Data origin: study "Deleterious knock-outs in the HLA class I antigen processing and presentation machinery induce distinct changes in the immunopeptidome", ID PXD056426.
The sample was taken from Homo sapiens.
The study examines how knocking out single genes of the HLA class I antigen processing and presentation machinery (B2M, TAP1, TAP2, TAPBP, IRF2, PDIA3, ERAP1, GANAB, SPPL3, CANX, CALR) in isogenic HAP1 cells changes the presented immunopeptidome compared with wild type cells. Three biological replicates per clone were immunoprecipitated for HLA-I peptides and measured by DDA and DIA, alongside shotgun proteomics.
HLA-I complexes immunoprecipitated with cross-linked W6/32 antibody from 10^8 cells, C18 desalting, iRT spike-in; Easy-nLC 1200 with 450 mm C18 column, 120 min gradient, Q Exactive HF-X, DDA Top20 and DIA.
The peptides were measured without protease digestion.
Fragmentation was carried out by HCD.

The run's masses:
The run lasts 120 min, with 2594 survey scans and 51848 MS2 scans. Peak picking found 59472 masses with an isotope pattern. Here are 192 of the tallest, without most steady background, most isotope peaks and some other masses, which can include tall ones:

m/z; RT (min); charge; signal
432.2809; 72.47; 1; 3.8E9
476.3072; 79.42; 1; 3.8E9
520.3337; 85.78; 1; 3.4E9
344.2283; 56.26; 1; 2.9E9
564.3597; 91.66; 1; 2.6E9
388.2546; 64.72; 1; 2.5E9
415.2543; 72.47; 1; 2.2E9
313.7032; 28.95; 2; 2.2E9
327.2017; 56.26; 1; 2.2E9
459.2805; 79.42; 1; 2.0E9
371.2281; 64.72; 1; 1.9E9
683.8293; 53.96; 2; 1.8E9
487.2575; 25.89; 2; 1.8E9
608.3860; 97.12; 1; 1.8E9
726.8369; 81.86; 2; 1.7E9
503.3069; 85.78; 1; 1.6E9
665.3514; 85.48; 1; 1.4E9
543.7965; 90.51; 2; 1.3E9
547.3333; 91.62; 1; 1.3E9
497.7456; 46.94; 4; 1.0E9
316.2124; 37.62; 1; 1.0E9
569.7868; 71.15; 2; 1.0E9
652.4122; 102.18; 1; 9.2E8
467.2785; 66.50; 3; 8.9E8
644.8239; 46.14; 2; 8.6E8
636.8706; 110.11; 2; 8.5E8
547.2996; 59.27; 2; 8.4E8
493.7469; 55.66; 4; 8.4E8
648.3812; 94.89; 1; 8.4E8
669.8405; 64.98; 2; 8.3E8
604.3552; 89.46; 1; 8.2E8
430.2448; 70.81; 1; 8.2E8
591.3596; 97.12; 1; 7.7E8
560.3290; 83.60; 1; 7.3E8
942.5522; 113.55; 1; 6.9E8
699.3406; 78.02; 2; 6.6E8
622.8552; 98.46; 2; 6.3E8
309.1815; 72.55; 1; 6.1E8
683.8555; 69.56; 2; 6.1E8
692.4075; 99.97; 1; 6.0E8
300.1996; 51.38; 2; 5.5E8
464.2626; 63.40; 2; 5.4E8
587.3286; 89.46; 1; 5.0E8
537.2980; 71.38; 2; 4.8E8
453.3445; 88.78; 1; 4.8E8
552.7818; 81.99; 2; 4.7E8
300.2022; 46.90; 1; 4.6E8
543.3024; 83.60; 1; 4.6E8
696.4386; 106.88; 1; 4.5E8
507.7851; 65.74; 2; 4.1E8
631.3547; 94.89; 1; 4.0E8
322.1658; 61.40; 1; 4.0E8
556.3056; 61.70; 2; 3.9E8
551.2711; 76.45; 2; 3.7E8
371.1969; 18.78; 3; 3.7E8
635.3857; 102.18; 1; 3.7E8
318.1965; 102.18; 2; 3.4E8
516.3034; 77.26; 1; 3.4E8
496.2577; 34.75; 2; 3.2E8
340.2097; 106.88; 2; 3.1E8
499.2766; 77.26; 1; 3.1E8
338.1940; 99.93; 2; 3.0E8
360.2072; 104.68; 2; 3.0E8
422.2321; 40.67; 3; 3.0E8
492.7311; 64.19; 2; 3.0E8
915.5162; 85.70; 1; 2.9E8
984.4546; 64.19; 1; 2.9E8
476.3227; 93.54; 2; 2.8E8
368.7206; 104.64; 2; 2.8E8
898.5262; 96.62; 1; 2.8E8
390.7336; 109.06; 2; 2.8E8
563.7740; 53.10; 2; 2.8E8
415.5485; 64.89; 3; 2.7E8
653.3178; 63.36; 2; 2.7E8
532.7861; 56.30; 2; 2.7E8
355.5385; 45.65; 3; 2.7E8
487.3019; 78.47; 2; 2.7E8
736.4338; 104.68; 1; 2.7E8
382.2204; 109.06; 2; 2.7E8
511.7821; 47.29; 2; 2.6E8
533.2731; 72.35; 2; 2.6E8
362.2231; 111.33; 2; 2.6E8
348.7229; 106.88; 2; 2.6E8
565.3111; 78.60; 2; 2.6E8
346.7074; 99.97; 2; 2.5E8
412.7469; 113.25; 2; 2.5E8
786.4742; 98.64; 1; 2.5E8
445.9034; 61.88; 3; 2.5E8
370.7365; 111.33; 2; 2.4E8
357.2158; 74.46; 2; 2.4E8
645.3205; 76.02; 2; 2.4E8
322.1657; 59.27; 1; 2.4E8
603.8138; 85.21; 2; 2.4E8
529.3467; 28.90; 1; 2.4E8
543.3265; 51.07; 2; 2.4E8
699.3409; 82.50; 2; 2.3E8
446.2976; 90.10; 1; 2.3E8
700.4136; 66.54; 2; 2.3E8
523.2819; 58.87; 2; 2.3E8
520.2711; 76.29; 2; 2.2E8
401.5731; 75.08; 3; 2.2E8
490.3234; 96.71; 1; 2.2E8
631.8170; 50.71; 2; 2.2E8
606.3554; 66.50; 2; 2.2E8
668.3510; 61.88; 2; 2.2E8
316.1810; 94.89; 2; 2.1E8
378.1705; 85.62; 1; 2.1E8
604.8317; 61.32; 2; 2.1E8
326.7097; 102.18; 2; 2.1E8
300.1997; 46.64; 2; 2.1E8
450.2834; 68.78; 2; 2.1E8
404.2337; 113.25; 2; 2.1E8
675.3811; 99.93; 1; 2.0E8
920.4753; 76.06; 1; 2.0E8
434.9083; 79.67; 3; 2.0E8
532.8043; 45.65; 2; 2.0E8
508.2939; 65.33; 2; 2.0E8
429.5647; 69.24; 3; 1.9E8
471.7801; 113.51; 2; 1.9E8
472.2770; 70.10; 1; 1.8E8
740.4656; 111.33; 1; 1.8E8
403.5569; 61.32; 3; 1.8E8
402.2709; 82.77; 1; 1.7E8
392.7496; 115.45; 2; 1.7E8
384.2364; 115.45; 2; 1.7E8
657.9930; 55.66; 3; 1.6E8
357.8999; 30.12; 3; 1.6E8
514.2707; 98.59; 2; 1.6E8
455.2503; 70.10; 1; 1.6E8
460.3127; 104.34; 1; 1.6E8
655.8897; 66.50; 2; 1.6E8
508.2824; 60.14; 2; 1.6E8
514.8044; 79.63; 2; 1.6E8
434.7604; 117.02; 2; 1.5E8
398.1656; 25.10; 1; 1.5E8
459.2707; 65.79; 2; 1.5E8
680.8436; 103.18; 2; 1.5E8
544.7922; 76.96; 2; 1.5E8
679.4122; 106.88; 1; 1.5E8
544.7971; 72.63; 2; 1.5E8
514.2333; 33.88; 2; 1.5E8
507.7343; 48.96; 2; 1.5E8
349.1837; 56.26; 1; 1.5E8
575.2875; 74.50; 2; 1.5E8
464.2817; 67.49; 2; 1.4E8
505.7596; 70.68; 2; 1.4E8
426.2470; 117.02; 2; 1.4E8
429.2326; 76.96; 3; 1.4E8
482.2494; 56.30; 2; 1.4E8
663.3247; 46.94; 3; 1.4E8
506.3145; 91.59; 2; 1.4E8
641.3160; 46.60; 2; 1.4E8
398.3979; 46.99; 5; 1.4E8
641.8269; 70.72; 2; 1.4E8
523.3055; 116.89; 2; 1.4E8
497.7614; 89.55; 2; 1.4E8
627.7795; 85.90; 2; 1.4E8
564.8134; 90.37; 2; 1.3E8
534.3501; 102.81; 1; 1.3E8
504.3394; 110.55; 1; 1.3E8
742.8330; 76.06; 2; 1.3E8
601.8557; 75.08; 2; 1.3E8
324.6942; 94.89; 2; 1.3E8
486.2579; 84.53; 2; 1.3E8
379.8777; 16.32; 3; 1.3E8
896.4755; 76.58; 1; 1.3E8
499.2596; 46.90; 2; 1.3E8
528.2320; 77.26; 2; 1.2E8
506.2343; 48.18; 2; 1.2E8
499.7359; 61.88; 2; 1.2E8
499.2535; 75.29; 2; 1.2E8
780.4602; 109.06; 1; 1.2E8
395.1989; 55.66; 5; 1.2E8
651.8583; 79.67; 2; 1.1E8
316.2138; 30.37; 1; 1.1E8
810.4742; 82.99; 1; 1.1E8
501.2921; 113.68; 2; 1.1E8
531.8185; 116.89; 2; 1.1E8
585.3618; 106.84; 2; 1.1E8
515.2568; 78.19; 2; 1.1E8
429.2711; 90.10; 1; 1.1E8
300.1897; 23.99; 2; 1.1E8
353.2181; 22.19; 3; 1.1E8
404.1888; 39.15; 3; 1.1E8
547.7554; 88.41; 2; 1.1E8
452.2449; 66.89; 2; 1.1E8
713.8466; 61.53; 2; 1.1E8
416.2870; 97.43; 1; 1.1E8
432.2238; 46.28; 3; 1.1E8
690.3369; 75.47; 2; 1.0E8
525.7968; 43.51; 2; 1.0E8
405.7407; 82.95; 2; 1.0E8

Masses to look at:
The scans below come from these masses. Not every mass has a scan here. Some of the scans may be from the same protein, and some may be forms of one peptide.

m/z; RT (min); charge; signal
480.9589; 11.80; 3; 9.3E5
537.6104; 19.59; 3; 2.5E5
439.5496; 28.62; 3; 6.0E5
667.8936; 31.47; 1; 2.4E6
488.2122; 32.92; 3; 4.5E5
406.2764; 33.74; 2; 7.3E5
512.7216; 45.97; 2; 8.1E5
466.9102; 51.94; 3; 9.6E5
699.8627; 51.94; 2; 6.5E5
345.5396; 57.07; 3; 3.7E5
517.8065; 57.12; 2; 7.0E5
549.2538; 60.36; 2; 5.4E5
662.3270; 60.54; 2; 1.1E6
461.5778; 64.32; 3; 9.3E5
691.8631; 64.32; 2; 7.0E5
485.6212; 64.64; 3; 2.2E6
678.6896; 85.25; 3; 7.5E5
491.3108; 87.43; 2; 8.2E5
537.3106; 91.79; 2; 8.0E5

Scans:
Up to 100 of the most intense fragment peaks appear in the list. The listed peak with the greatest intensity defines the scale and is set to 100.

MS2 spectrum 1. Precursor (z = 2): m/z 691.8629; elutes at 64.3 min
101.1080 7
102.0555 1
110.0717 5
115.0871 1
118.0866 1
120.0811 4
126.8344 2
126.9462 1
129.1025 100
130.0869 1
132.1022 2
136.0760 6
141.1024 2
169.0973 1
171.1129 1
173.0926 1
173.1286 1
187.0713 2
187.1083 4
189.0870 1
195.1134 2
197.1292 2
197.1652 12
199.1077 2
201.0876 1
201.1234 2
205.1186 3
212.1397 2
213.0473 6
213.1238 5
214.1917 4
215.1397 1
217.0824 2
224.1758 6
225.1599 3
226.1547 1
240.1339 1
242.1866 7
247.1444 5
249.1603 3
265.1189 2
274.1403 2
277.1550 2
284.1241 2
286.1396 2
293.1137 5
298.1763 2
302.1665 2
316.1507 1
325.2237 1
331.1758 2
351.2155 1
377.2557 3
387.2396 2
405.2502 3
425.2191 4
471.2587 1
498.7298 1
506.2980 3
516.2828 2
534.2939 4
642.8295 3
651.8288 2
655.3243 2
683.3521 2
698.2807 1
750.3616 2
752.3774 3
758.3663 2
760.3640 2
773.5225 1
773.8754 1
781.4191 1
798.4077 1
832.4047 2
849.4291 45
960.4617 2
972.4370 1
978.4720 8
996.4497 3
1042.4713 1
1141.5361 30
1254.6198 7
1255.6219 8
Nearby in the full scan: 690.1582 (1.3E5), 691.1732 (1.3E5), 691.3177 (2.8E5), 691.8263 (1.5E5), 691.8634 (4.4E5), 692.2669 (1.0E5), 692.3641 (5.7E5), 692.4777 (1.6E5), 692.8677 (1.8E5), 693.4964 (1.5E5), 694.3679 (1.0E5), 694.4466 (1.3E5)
Leading candidate: KIYEPPRYMSV (confidence 99%)
Fragment ions:
ion	m/z
a1	101.1080
imm. E	102.0555
y1	118.0866
imm. Y	136.0760
y2-18	187.1083
internal PP	195.1134
y2	205.1186
a2	214.1917
b2-18	224.1758
b2-17	225.1599
b2	242.1866
internal IY-28	249.1603
internal YE-28	265.1189
internal IY	277.1550
internal YE	293.1137
internal PPR	351.2155
a3	377.2557
b3-18	387.2396
b3	405.2502
y7^2+	425.2191
a4	506.2980
b4-18	516.2828
b4	534.2939
y5	655.3243
precursor-17^2+	683.3521
y6	752.3774
y7-17	832.4047
y7	849.4291
y8-18	960.4617
y8	978.4720
y9	1141.5361
y10	1254.6198
y10 iso1	1255.6219

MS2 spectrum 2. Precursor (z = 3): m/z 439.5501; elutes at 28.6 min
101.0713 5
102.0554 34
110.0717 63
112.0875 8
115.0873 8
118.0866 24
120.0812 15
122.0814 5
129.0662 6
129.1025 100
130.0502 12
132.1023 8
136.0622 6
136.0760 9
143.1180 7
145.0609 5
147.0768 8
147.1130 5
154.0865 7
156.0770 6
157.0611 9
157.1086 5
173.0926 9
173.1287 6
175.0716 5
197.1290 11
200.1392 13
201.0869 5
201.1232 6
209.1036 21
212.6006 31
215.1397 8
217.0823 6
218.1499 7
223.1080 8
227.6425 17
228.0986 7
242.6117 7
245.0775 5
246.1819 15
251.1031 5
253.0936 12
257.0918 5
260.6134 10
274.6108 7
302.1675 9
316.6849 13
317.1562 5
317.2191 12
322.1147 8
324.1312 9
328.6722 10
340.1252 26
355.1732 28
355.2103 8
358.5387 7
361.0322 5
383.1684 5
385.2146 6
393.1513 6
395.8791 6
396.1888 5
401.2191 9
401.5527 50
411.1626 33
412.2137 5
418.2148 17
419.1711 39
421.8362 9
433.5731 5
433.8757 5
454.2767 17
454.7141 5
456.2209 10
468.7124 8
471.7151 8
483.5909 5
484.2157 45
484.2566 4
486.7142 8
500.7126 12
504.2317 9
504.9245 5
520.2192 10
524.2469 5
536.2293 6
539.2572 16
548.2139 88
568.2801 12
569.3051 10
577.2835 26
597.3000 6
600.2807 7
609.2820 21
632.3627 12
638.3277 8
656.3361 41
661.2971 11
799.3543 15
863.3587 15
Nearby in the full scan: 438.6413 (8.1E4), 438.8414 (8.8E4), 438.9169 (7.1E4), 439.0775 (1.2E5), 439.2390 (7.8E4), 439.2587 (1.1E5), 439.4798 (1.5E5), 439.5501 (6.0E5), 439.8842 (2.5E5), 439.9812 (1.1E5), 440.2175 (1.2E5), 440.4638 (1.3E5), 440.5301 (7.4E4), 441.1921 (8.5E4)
Leading candidate: RM[Oxidation]DEISDHAKV (confidence 99%)
Fragment ions:
ion	m/z
imm. E	102.0554
imm. H	110.0717
imm. R-17	112.0875
y1	118.0866
b3-18^2+	201.0869
y4^2+	227.6425
y2	246.1819
b4^2+	274.6108
y3	317.2191
internal SDH-18	322.1147
internal DHA	324.1312
y6^2+	328.6722
internal SDH	340.1252
b3-64	355.1732
y7^2+	385.2146
internal SDHA	411.1626
precursor-64^3+	418.2148
b3	419.1711
precursor-17^3+	433.8757
y4	454.2767
b4-64	484.2157
b8^2+	500.7126
a4	520.2192
b9^2+	536.2293
b4	548.2139
y5	569.3051
b5-64	597.3000
b10^2+	600.2807
y6-18	638.3277
y6	656.3361
b5	661.2971
b7-64	799.3543
b7	863.3587

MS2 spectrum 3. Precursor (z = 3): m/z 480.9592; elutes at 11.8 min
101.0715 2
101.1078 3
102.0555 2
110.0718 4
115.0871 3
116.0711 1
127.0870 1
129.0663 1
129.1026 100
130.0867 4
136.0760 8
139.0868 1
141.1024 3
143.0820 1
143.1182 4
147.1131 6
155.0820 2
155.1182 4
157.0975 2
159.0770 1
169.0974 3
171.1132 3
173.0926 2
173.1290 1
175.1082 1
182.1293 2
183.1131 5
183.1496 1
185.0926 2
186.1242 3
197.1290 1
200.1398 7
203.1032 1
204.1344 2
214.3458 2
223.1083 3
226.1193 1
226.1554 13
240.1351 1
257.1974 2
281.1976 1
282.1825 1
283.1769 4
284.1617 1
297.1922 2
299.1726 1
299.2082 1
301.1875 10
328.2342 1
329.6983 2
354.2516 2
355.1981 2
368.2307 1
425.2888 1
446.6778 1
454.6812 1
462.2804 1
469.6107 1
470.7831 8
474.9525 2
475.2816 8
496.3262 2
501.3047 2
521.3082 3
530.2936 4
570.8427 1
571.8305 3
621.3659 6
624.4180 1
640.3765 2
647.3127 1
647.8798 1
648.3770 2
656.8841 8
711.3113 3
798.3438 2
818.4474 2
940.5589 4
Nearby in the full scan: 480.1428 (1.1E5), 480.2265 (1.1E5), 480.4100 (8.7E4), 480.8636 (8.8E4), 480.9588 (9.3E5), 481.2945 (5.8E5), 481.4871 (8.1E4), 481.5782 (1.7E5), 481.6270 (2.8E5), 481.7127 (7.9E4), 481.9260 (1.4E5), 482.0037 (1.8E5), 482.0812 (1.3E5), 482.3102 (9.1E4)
Leading candidate: KAVTTPGKKGATPGK (confidence 99%)
Fragment ions:
ion	m/z
a1	101.1078
y1-18	129.1026
y1-17	130.0867
b3-18^2+	141.1024
y1	147.1131
b2-18	182.1293
b2-17	183.1131
y2-18	186.1242
b2	200.1398
y2	204.1344
b3-18	281.1976
b3-17	282.1825
y3-18	283.1769
y3-17	284.1617
b3	299.2082
y3	301.1875
y7^2+	329.6983
y10^2+	470.7831
precursor-18^3+	474.9525
precursor-17^3+	475.2816
b5	501.3047
y11^2+	521.3082
y6	530.2936
b12^2+	570.8427
y12^2+	571.8305
y13^2+	621.3659
y7-18	640.3765
b14^2+	647.8798
y14-17^2+	648.3770
y14^2+	656.8841
y10	940.5589

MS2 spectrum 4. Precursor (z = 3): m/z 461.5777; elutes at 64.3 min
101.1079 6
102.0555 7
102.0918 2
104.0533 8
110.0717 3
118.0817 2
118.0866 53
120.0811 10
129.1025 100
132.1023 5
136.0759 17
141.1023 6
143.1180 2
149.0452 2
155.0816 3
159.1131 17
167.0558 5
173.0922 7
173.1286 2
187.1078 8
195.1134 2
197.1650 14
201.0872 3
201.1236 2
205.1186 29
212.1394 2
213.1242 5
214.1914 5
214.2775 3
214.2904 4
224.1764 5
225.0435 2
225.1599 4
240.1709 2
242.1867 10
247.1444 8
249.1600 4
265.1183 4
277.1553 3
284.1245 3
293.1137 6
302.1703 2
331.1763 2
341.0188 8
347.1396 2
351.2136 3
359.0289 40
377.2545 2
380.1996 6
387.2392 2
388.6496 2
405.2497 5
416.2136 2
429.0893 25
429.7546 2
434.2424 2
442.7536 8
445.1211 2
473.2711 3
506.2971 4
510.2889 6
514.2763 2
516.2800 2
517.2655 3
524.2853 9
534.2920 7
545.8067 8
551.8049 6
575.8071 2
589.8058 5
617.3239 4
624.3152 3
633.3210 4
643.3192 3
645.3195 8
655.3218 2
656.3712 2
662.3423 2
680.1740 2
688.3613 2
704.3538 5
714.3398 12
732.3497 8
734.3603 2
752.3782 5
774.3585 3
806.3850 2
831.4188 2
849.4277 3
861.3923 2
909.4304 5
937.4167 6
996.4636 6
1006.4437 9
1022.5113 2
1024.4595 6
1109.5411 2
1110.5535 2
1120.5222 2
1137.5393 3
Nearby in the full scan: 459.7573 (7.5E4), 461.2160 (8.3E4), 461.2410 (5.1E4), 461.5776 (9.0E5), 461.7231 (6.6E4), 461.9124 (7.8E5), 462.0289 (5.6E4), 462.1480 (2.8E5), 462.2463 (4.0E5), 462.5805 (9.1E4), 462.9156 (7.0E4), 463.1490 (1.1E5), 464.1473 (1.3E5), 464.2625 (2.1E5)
Same neutral mass as scan 1, at another charge and at about the same time. Shared peaks include that scan's b2, b3, b4, y1, y2, y5, y6 and y7.
Leading candidate: KIYEPPRYMSV (confidence 99%)
Fragment ions:
ion	m/z
a1	101.1079
imm. E	102.0555
imm. M	104.0533
y1	118.0866
imm. Y	136.0759
y2-18	187.1078
y2	205.1186
a2	214.1914
b2-18	224.1764
b2-17	225.1599
b2	242.1867
internal PPR	351.2136
a3	377.2545
b3-18	387.2392
b3	405.2497
y7-18^2+	416.2136
b7-17^2+	434.2424
b7^2+	442.7536
a4	506.2971
internal PPRY	514.2763
b4-18	516.2800
b4-17	517.2655
b8^2+	524.2853
b4	534.2920
b9^2+	589.8058
b10-18^2+	624.3152
b10^2+	633.3210
internal PPRYM	645.3195
y5	655.3218
internal PPRYMS	732.3497
y6-18	734.3603
y6	752.3782
y7-18	831.4188
y7	849.4277

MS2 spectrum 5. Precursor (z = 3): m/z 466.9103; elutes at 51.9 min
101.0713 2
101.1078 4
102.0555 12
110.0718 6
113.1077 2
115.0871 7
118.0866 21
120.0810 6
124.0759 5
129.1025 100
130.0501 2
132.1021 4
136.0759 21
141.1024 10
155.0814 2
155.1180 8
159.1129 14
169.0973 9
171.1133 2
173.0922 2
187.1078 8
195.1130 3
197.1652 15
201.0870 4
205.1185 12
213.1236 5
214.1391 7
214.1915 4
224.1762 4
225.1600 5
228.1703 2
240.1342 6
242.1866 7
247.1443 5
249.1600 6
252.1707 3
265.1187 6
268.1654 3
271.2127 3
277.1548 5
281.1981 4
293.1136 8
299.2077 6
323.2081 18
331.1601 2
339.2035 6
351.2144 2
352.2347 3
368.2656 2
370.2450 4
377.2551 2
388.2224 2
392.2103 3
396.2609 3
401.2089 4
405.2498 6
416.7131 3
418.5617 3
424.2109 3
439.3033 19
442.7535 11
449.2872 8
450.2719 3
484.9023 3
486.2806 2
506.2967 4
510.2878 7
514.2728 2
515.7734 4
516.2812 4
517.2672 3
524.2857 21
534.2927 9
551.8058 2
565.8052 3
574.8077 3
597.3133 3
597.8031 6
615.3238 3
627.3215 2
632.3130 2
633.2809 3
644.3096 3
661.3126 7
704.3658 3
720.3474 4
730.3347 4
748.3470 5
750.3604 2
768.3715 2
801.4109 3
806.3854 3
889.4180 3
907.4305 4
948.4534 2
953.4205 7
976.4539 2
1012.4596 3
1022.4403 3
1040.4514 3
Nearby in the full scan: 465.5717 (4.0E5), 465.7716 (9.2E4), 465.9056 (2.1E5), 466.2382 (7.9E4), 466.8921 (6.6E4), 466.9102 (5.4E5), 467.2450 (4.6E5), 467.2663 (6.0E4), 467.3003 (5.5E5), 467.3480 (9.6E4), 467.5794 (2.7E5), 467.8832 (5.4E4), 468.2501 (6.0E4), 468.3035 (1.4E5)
Compared with scan 4, the neutral mass is about 16.00 Da heavier. Shared peaks include scan 4's b2, b3, b4, b7^2+, b8^2+, y1 and y2. Moved by the same mass, divided by the ion's charge: scan 4's b9^2+ to 597.8031, y6 to 768.3715.
Leading candidate: KIYEPPRYM[Oxidation]SV (confidence 99%)
Fragment ions:
ion	m/z
a1	101.1078
imm. E	102.0555
y1	118.0866
imm. Y	136.0759
y2-18	187.1078
y2	205.1185
a2	214.1915
b2-18	224.1762
b2-17	225.1600
b2	242.1866
internal PPR	351.2144
a3	377.2551
b3-17	388.2224
b3	405.2498
y7-18^2+	424.2109
b7^2+	442.7535
a4	506.2967
b8-17^2+	515.7734
b4-18	516.2812
b4-17	517.2672
b8^2+	524.2857
b4	534.2927
b9^2+	597.8031
b10-18^2+	632.3130
internal PPRYM[Oxidation]	661.3126
internal PPRYM[Oxidation]S	748.3470
y6-18	750.3604
y6	768.3715
y8-18	976.4539

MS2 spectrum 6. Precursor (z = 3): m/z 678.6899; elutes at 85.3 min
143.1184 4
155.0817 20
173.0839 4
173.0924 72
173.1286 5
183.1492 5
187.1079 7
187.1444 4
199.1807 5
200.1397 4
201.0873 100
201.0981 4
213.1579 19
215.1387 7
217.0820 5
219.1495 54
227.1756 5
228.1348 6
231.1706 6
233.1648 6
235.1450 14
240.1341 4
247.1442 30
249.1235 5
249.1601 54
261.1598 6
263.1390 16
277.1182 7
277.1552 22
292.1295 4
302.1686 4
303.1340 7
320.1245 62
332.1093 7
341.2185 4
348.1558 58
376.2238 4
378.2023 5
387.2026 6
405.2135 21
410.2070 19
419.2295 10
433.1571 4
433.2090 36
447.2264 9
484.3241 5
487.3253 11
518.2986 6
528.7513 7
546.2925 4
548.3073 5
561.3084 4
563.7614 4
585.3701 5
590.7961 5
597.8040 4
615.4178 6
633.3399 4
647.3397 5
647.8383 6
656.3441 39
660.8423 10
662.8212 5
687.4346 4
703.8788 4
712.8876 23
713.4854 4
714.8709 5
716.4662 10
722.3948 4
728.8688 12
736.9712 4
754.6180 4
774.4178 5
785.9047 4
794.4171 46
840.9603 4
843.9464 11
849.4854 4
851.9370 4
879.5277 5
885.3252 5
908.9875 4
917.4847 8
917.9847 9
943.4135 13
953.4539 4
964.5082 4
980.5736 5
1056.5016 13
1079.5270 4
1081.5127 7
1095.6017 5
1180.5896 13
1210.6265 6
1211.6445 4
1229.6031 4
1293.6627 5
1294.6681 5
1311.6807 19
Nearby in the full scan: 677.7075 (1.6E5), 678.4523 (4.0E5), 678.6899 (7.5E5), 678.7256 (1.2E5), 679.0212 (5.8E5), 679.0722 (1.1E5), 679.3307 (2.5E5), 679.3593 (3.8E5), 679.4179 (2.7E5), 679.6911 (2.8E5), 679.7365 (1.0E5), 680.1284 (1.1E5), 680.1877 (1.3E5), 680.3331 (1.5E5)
Leading candidate: AEFVYITDDTYTKKQVL (confidence 99%)
Fragment ions:
ion	m/z
a2	173.0924
internal IT-28	187.1444
internal QV-28	200.1397
b2	201.0873
y2-18	213.1579
internal IT	215.1387
internal TD	217.0820
internal FV-28	219.1495
internal QV	228.1348
y2	231.1706
internal VY-28	235.1450
internal FV	247.1442
internal EF-28	249.1235
internal YI-28	249.1601
internal VY	263.1390
internal EF	277.1182
internal YI	277.1552
internal TDD	332.1093
y3-18	341.2185
b3	348.1558
internal VYI	376.2238
internal YIT	378.2023
internal FVY	410.2070
a4	419.2295
internal TDDT	433.1571
b4	447.2264
internal KKQV	484.3241
y4	487.3253
y9^2+	548.3073
y5	615.4178
y11-18^2+	647.3397
y11-17^2+	647.8383
y11^2+	656.3441
y12-18^2+	703.8788
y12^2+	712.8876
y6	716.4662
y13-17^2+	785.9047
y13^2+	794.4171
y14^2+	843.9464
y7	879.5277
y15^2+	917.4847
y15^2+ iso1	917.9847
y8	980.5736
y9	1095.6017
y10	1210.6265
y11-18	1293.6627
y11-17	1294.6681
y11	1311.6807

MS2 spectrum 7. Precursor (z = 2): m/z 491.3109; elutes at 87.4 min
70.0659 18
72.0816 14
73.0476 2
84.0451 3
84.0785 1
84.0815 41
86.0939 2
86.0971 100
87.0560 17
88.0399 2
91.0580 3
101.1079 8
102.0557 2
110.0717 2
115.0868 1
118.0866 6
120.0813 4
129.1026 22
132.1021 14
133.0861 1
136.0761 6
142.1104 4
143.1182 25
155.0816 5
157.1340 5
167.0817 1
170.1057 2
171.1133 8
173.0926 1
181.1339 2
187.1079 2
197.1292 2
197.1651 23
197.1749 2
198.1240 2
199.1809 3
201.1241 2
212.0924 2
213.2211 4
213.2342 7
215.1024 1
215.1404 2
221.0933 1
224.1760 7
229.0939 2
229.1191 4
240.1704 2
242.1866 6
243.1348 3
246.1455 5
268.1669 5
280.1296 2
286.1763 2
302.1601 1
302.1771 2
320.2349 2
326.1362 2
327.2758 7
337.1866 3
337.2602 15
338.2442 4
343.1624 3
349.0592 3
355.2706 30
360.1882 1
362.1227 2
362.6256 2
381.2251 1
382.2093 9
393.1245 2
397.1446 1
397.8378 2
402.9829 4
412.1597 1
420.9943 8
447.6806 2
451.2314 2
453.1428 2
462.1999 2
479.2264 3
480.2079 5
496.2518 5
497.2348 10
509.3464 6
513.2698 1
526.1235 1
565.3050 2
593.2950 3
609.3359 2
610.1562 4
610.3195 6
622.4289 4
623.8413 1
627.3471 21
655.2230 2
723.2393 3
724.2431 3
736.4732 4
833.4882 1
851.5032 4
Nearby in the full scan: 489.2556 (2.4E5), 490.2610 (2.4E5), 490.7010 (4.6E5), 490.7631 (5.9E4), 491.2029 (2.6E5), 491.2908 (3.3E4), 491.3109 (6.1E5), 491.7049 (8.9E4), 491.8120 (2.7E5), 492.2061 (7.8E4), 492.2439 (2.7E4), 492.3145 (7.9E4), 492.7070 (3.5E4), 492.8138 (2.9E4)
Leading candidate: KLIPGLNNL (confidence 99%)
Fragment ions:
ion	m/z
imm. P	70.0659
imm. K-17	84.0815
imm. L/I	86.0971
imm. N	87.0560
a1	101.1079
y1	132.1021
internal GL-28	143.1182
internal PG	155.0816
internal GL	171.1133
b2-18	224.1760
internal NN	229.0939
y2-17	229.1191
b2	242.1866
y2	246.1455
internal IPG	268.1669
a3	327.2758
b3-18	337.2602
b3-17	338.2442
y3-17	343.1624
b3	355.2706
y3	360.1882
internal PGLN	382.2093
internal PGLNN	496.2518
b5	509.3464
y5-17	513.2698
y6-17	610.3195
b6	622.4289
y6	627.3471
b7	736.4732
b8-17	833.4882

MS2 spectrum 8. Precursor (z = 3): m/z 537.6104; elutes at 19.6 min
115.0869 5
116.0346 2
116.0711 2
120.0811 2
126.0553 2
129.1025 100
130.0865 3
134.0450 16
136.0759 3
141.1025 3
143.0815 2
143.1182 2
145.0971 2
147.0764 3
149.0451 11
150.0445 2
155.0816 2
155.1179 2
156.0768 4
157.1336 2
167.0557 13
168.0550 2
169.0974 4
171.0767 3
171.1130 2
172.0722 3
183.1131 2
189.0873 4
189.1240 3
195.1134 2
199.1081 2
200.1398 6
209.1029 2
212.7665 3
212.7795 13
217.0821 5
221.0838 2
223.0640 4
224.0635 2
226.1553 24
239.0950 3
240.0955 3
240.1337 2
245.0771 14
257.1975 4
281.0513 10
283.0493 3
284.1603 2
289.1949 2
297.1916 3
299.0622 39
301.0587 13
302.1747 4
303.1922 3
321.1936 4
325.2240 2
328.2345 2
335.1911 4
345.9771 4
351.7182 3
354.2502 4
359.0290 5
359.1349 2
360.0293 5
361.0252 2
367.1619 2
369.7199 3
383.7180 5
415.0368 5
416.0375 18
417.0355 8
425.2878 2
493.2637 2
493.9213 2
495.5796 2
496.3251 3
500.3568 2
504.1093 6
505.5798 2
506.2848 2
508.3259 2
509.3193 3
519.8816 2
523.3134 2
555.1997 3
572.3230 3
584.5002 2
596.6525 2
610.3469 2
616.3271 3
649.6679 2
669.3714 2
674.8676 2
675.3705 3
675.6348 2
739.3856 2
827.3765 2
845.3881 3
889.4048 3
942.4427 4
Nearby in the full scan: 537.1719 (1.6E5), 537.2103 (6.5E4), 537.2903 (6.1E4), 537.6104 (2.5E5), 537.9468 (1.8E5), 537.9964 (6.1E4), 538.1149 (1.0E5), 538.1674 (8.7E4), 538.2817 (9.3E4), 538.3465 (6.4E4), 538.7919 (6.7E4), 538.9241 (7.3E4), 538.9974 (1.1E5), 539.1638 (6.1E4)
Leading candidate: PKKM[Oxidation]APPPKEVEED (confidence 99%)
Fragment ions:
ion	m/z
y1-18	116.0346
y1	134.0450
b2	226.1553
y2-18	245.0771
b6^2+	335.1911
b3	354.2502
b7^2+	383.7180
b5-64	508.3259
b5	572.3230
b11^2+	610.3469
b6	669.3714
b12^2+	674.8676
b12^2+ iso1	675.3705
b13^2+	739.3856
y7-18	827.3765
y7	845.3881
y8	942.4427

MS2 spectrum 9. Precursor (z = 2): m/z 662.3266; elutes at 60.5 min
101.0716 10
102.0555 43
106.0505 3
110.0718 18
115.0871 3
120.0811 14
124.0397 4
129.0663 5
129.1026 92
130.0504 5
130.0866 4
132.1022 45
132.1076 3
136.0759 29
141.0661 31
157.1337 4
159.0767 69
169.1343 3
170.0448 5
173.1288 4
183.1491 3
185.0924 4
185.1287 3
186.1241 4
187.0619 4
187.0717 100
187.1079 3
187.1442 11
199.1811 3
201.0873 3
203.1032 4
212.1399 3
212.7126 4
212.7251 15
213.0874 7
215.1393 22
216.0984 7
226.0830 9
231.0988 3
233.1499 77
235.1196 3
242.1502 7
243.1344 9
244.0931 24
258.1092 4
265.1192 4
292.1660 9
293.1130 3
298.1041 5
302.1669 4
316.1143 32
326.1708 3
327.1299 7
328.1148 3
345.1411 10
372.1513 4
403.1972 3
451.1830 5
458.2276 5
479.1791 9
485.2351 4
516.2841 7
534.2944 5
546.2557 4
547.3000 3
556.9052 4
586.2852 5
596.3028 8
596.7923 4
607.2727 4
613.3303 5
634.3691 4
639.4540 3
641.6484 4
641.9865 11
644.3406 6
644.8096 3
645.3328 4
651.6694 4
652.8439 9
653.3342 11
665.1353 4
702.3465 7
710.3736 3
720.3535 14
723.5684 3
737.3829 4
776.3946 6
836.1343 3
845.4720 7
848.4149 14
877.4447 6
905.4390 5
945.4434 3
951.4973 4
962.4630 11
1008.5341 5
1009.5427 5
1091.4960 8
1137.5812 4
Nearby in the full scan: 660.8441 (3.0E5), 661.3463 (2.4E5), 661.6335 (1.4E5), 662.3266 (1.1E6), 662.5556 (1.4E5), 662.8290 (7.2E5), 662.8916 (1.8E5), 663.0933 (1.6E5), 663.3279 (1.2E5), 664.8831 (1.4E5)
Leading candidate: GEEYKLQNETL (confidence 99%)
Fragment ions:
ion	m/z
imm. Q	101.0716
imm. E	102.0555
y1	132.1022
imm. Y	136.0759
a2	159.0767
b2	187.0717
internal ET-28	203.1032
internal ET-18	213.0874
y2-18	215.1393
internal NE-28	216.0984
internal NE-18	226.0830
internal ET	231.0988
y2	233.1499
internal LQ	242.1502
internal NE	244.0931
internal EY-28	265.1192
internal YK	292.1660
internal EY	293.1130
b3-18	298.1041
b3	316.1143
internal NET-18	327.1299
internal NET	345.1411
internal QNE	372.1513
a4	451.1830
y4-18	458.2276
b4	479.1791
internal LQNE	485.2351
internal EYKL	534.2944
b9^2+	546.2557
y5-18	586.2852
b5	607.2727
b6-18	702.3465
b6	720.3535
y7	845.4720
b7	848.4149
b8-17	945.4434
b8	962.4630
y8	1008.5341
y8 iso1	1009.5427
b9	1091.4960
y9	1137.5812

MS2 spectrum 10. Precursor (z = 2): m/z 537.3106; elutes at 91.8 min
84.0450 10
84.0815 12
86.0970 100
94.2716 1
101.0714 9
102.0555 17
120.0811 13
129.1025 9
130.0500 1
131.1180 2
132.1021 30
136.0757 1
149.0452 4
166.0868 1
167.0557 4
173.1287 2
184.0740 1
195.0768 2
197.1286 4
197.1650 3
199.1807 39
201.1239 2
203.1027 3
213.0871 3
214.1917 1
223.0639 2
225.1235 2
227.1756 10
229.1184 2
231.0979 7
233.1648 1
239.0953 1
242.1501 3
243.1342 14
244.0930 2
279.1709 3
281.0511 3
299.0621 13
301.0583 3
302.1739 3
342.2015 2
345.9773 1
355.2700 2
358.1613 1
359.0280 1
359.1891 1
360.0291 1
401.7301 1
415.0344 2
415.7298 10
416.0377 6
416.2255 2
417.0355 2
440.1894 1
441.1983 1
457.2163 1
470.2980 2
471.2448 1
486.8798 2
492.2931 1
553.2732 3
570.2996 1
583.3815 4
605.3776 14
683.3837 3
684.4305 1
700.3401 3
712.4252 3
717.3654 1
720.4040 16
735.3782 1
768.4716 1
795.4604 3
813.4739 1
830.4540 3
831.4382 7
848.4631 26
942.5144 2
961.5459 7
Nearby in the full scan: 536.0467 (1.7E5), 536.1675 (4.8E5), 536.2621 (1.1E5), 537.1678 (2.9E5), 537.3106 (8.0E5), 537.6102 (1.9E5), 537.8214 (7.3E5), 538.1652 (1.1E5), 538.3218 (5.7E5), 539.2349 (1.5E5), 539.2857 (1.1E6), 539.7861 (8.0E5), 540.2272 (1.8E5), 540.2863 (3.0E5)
Leading candidate: LIDKLETEL (confidence 55%) / KILDLETEL (confidence 35%)
The fragments do not clearly separate these candidates.
Fragment ions (top candidate):
ion	m/z
imm. E-18	84.0450
imm. K-17	84.0815
imm. L/I	86.0970
imm. E	102.0555
y1	132.1021
a2	199.1807
internal ID-28	201.1239
internal ET-28	203.1027
internal ET-18	213.0871
b2	227.1756
internal ID	229.1184
internal ET	231.0979
y2-18	243.1342
b3	342.2015
b4	470.2980
b5	583.3815
a6	684.4305
b6	712.4252
b7-18	795.4604
b7	813.4739
b8	942.5144

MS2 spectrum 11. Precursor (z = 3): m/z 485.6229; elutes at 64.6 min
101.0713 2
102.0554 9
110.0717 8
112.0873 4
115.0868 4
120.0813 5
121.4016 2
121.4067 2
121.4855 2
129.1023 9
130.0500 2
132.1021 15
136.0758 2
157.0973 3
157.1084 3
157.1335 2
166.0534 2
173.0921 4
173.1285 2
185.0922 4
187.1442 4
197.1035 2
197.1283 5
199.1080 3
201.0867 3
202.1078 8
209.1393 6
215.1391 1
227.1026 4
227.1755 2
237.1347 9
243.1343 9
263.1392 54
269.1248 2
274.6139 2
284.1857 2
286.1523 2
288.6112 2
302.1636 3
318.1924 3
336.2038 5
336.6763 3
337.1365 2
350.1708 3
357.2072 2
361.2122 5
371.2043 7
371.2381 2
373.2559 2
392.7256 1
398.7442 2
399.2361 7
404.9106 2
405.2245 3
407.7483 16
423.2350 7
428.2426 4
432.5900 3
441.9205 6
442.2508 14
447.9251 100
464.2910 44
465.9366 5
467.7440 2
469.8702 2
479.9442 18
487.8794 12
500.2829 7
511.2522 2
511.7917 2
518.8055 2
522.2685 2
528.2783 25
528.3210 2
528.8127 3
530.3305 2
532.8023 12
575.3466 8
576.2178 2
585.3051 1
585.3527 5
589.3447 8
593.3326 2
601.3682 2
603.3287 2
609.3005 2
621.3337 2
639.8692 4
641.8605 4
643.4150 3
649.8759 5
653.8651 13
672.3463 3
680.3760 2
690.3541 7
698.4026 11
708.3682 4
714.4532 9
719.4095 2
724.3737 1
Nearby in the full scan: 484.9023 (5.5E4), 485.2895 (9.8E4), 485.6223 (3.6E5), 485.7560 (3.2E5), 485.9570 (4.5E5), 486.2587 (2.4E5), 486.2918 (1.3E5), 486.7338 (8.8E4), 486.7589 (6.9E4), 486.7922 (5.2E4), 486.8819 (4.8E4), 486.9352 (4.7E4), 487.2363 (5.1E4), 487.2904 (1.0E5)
Leading candidate: REIEGRAIRLEL (confidence 99%)
Fragment ions:
ion	m/z
imm. E	102.0554
imm. R-17	112.0873
y1	132.1021
y2-18	243.1343
b2-17	269.1248
b2	286.1523
b6^2+	371.2043
a3	371.2381
b3	399.2361
y8^2+	464.2910
precursor-17^3+	479.9442
a4	500.2829
b4-17	511.2522
b4	528.2783
y9^2+	528.8127
y4	530.3305
b9-17^2+	532.8023
b5	585.3051
y10^2+	585.3527
b10-17^2+	589.3447
y5	643.4150
y11^2+	649.8759
b11-17^2+	653.8651
y6	714.4532
b6-17	724.3737

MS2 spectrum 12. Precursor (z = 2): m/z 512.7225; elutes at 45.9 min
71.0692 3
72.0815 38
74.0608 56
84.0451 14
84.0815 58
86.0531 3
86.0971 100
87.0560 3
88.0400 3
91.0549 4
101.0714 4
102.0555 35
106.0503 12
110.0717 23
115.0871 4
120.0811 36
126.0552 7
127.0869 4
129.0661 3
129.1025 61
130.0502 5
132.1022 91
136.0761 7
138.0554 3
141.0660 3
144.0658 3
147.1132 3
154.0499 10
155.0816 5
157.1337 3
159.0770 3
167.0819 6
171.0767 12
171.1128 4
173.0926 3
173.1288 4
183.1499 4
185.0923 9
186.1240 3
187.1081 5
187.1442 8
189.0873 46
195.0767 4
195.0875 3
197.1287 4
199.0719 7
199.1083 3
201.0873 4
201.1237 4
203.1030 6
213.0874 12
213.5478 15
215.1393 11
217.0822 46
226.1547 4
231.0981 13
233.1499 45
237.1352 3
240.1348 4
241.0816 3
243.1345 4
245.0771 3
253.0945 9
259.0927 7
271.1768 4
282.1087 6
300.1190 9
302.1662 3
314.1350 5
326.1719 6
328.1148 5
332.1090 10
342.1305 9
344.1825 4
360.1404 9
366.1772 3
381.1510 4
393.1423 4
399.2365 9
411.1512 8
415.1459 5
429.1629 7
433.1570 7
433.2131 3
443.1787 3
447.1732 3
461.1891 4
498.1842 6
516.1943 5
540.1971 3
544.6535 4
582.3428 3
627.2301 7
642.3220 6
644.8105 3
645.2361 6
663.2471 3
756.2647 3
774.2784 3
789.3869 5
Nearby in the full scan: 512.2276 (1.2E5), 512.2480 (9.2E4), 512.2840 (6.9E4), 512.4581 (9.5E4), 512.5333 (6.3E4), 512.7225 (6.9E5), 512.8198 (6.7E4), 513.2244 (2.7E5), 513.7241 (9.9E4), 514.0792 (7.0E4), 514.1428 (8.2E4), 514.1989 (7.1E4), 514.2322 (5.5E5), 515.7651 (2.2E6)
Leading candidate: SEDTTEETL (confidence 98%)
Fragment ions:
ion	m/z
imm. T	74.0608
imm. E-18	84.0451
imm. L/I	86.0971
imm. D	88.0400
imm. E	102.0555
y1	132.1022
a2	189.0873
b2-18	199.0719
y2-18	215.1393
b2	217.0822
y2	233.1499
b3	332.1090
internal TEE-18	342.1305
y3-18	344.1825
internal TEE	360.1404
b4-18	415.1459
b4	433.1570
internal EDTT	447.1732
internal TTEE	461.1891
b5-18	516.1943
b6-18	645.2361
b6	663.2471
b7-18	774.2784

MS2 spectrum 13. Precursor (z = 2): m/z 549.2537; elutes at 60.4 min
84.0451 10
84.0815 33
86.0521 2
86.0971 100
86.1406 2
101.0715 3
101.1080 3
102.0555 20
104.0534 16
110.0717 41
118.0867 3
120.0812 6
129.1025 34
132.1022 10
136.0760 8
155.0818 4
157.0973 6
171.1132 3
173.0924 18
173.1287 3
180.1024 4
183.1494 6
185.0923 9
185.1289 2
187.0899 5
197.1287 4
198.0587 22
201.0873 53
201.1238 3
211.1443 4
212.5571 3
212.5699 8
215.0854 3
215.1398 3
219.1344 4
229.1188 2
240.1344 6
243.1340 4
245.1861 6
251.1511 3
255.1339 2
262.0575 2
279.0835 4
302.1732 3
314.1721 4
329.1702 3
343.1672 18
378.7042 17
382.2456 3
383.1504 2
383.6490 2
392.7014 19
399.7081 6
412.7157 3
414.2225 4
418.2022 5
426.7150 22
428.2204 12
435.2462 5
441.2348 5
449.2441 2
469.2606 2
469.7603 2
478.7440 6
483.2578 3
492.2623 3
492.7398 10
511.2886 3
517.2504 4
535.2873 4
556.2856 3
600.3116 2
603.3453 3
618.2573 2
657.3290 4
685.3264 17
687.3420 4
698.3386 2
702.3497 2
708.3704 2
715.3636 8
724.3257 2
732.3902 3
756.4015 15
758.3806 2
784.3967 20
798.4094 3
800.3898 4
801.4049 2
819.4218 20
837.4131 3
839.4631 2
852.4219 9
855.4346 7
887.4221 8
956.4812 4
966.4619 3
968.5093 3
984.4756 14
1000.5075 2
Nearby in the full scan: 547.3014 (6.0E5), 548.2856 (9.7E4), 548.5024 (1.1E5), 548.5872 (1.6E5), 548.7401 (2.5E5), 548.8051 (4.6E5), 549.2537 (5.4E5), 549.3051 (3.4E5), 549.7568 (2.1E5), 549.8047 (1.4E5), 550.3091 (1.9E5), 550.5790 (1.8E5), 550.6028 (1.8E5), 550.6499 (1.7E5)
Leading candidate: MM[Oxidation]SEDRISL (confidence 80%) / M[Oxidation]MSEDRISL (confidence 15%)
Same sequence; the site is what is uncertain.
Fragment ions (top candidate):
ion	m/z
imm. E-18	84.0451
imm. L/I	86.0971
imm. E	102.0555
imm. M	104.0534
y1	132.1022
y2-18	201.1238
b2-64	215.0854
y2	219.1344
b2	279.0835
b6^2+	383.6490
precursor-64^2+	517.2504
y5	603.3453
y6-17	715.3636
y6	732.3902
y7-18	801.4049
y7	819.4218
y8	966.4619

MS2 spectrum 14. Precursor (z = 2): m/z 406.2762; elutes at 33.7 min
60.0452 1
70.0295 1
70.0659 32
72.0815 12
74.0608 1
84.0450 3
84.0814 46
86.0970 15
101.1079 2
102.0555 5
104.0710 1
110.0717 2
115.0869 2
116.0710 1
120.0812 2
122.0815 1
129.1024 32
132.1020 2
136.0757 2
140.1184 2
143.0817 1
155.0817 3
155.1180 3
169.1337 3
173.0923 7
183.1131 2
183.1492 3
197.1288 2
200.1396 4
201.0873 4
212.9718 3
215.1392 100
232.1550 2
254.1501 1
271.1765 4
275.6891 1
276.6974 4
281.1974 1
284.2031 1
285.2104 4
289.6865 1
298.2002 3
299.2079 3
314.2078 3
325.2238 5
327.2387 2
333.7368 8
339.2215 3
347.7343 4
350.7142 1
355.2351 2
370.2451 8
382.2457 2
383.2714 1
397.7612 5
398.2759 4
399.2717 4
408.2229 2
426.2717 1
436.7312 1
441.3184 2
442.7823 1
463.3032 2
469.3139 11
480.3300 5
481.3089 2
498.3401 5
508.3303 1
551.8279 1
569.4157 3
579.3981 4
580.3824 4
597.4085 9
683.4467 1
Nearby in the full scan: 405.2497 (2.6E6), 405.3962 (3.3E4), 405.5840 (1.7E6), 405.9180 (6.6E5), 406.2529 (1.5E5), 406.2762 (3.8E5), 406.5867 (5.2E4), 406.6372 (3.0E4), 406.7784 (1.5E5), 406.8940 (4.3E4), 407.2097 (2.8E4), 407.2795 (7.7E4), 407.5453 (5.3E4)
Leading candidate: KAAKVVPV (confidence 99%)
Fragment ions:
ion	m/z
imm. P	70.0659
imm. V	72.0815
imm. K-17	84.0814
a1	101.1079
internal AA-28	115.0869
internal AA	143.0817
b2-17	183.1131
y2-18	197.1288
b2	200.1396
y2	215.1392
b3-17	254.1501
b3	271.1765
b6^2+	299.2079
y3	314.2078
internal KVV	327.2387
b7-17^2+	339.2215
b7^2+	347.7343
internal AAKV	370.2451
b4-17	382.2457
precursor-17^2+	397.7612
internal AKVV	398.2759
b4	399.2717
b5-18	480.3300
b5-17	481.3089
b5	498.3401
a6	569.4157
b6-18	579.3981
b6-17	580.3824
b6	597.4085
y7	683.4467

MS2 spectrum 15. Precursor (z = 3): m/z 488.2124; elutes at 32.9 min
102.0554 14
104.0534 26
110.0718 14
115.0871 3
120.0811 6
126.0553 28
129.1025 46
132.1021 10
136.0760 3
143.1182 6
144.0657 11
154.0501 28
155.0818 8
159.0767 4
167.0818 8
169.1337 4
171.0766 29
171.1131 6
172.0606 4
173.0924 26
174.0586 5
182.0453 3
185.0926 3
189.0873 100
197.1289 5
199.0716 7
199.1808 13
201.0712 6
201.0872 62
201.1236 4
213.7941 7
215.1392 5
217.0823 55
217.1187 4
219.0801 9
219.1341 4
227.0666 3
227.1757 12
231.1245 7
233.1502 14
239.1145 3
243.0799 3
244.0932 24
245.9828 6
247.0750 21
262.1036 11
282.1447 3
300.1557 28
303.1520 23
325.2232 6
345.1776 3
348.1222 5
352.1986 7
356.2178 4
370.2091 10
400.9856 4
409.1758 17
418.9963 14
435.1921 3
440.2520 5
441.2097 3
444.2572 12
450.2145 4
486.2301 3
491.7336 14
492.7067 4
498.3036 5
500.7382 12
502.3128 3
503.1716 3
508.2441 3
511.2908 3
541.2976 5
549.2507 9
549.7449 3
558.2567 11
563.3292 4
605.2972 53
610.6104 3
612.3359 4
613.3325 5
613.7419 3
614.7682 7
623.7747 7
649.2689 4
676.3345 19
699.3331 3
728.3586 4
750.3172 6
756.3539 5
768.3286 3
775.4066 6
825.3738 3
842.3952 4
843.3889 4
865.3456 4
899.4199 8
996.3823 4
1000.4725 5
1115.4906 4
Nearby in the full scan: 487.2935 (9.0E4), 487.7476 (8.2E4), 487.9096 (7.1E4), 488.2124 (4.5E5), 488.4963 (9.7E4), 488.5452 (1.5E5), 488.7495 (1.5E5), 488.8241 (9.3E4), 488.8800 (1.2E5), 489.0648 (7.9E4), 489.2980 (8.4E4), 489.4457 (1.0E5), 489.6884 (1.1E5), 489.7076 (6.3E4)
Leading candidate: SEMDTGNDDKHTL (confidence 99%)
Fragment ions:
ion	m/z
imm. E	102.0554
imm. M	104.0534
imm. H	110.0718
y1	132.1021
a2	189.0873
b2-18	199.0716
y2-18	215.1392
b2	217.0823
y2	233.1502
b3	348.1222
y3-18	352.1986
y3	370.2091
y8-18^2+	441.2097
y8^2+	450.2145
y9-18^2+	491.7336
y4	498.3036
y9^2+	500.7382
y10-18^2+	549.2507
y10-17^2+	549.7449
y10^2+	558.2567
y5	613.3325
y11-18^2+	614.7682
y11^2+	623.7747
y6	728.3586
y7-17	825.3738
y7	842.3952
y8	899.4199
y9	1000.4725
y10	1115.4906

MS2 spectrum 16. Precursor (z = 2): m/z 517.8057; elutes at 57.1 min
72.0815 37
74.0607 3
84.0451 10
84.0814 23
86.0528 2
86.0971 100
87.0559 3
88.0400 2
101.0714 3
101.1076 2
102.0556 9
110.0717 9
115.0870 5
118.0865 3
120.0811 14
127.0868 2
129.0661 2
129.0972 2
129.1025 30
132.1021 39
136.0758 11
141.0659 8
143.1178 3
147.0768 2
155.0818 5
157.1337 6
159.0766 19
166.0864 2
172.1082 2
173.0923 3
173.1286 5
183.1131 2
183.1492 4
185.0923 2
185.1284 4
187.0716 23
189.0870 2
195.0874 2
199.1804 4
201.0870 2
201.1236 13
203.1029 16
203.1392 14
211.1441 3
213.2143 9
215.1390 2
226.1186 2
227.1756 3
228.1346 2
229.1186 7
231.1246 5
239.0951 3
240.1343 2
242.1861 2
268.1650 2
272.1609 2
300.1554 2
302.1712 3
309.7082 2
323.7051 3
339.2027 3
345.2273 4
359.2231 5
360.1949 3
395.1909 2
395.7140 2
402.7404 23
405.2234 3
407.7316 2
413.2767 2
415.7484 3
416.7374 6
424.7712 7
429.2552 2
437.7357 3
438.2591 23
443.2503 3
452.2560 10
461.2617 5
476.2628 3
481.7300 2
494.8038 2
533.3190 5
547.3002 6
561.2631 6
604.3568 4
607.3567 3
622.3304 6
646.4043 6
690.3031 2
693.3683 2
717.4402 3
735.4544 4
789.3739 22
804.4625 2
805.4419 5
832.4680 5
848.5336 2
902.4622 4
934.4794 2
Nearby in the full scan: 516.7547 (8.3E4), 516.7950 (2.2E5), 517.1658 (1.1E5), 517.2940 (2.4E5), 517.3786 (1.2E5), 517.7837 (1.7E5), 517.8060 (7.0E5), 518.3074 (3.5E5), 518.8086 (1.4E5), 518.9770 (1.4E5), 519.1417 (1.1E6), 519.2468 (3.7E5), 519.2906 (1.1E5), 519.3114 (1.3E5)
Leading candidate: GELKHGPLAL (confidence 99%)
Fragment ions:
ion	m/z
imm. E-18	84.0451
imm. K-17	84.0814
imm. L/I	86.0971
imm. K	101.1076
imm. E	102.0556
imm. H	110.0717
y1	132.1021
a2	159.0766
y2-18	185.1284
b2	187.0716
y2	203.1392
internal GPL	268.1650
a3	272.1609
b3	300.1554
internal GPLA	339.2027
b7^2+	360.1949
internal HGPL	405.2234
b8-18^2+	407.7316
y4	413.2767
b8^2+	416.7374
y8^2+	424.7712
b9-18^2+	443.2503
b9^2+	452.2560
b5-18	547.3002
y6	607.3567
b6	622.3304
y7	735.4544
b8	832.4680
y8	848.5336

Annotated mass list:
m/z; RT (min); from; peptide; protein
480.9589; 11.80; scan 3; KAVTTPGKKGATPGK; NCL
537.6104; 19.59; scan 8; PKKM[Oxidation]APPPKEVEED; NCL
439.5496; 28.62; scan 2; RM[Oxidation]DEISDHAKV; EIF5
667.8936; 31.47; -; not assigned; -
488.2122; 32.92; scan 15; SEMDTGNDDKHTL; TRPC4AP
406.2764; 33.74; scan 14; KAAKVVPV; NCL
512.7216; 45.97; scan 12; SEDTTEETL; NCL
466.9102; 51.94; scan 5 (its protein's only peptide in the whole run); KIYEPPRYM[Oxidation]SV; DPH5 (rests on one peptide)
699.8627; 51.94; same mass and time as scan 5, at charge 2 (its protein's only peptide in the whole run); KIYEPPRYM[Oxidation]SV; DPH5 (rests on one peptide)
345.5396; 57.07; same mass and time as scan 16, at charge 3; GELKHGPLAL; GFPT2 (or a close relative)
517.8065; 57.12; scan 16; GELKHGPLAL; GFPT2 (or a close relative)
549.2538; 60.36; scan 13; MM[Oxidation]SEDRISL (site uncertain); GFPT2
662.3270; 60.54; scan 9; GEEYKLQNETL; CCNA2
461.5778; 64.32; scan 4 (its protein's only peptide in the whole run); KIYEPPRYMSV; DPH5 (rests on one peptide)
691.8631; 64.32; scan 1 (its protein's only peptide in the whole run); KIYEPPRYMSV; DPH5 (rests on one peptide)
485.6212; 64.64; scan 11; REIEGRAIRLEL; NCL
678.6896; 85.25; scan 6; AEFVYITDDTYTKKQVL; CCNA2
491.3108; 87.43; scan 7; KLIPGLNNL; TRPC4AP
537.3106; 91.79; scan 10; LIDKLETEL (uncertain); -

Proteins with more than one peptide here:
- Scans 3, 8, 11, 12 and 14: 5 peptides of Nucleolin (NCL, P19338). These scans cover residues 14-27, 102-116, 220-227, 546-557 and 580-588 of its 710 residues.
- Scans 6 and 9: 2 peptides of Cyclin-A2 (CCNA2, P20248). These scans cover residues 222-232 and 276-292 of its 432 residues.
- Scans 7 and 15: 2 peptides of Short transient receptor potential channel 4-associated protein (TRPC4AP, Q8TEL6). These scans cover residues 254-266 and 415-423 of its 797 residues.
- Scans 13 and 16: 2 peptides of Glutamine--fructose-6-phosphate aminotransferase [isomerizing] 2 (GFPT2, O94808). These scans cover residues 492-500 and 574-583 of its 682 residues. 1 of the peptides could also come from a close relative.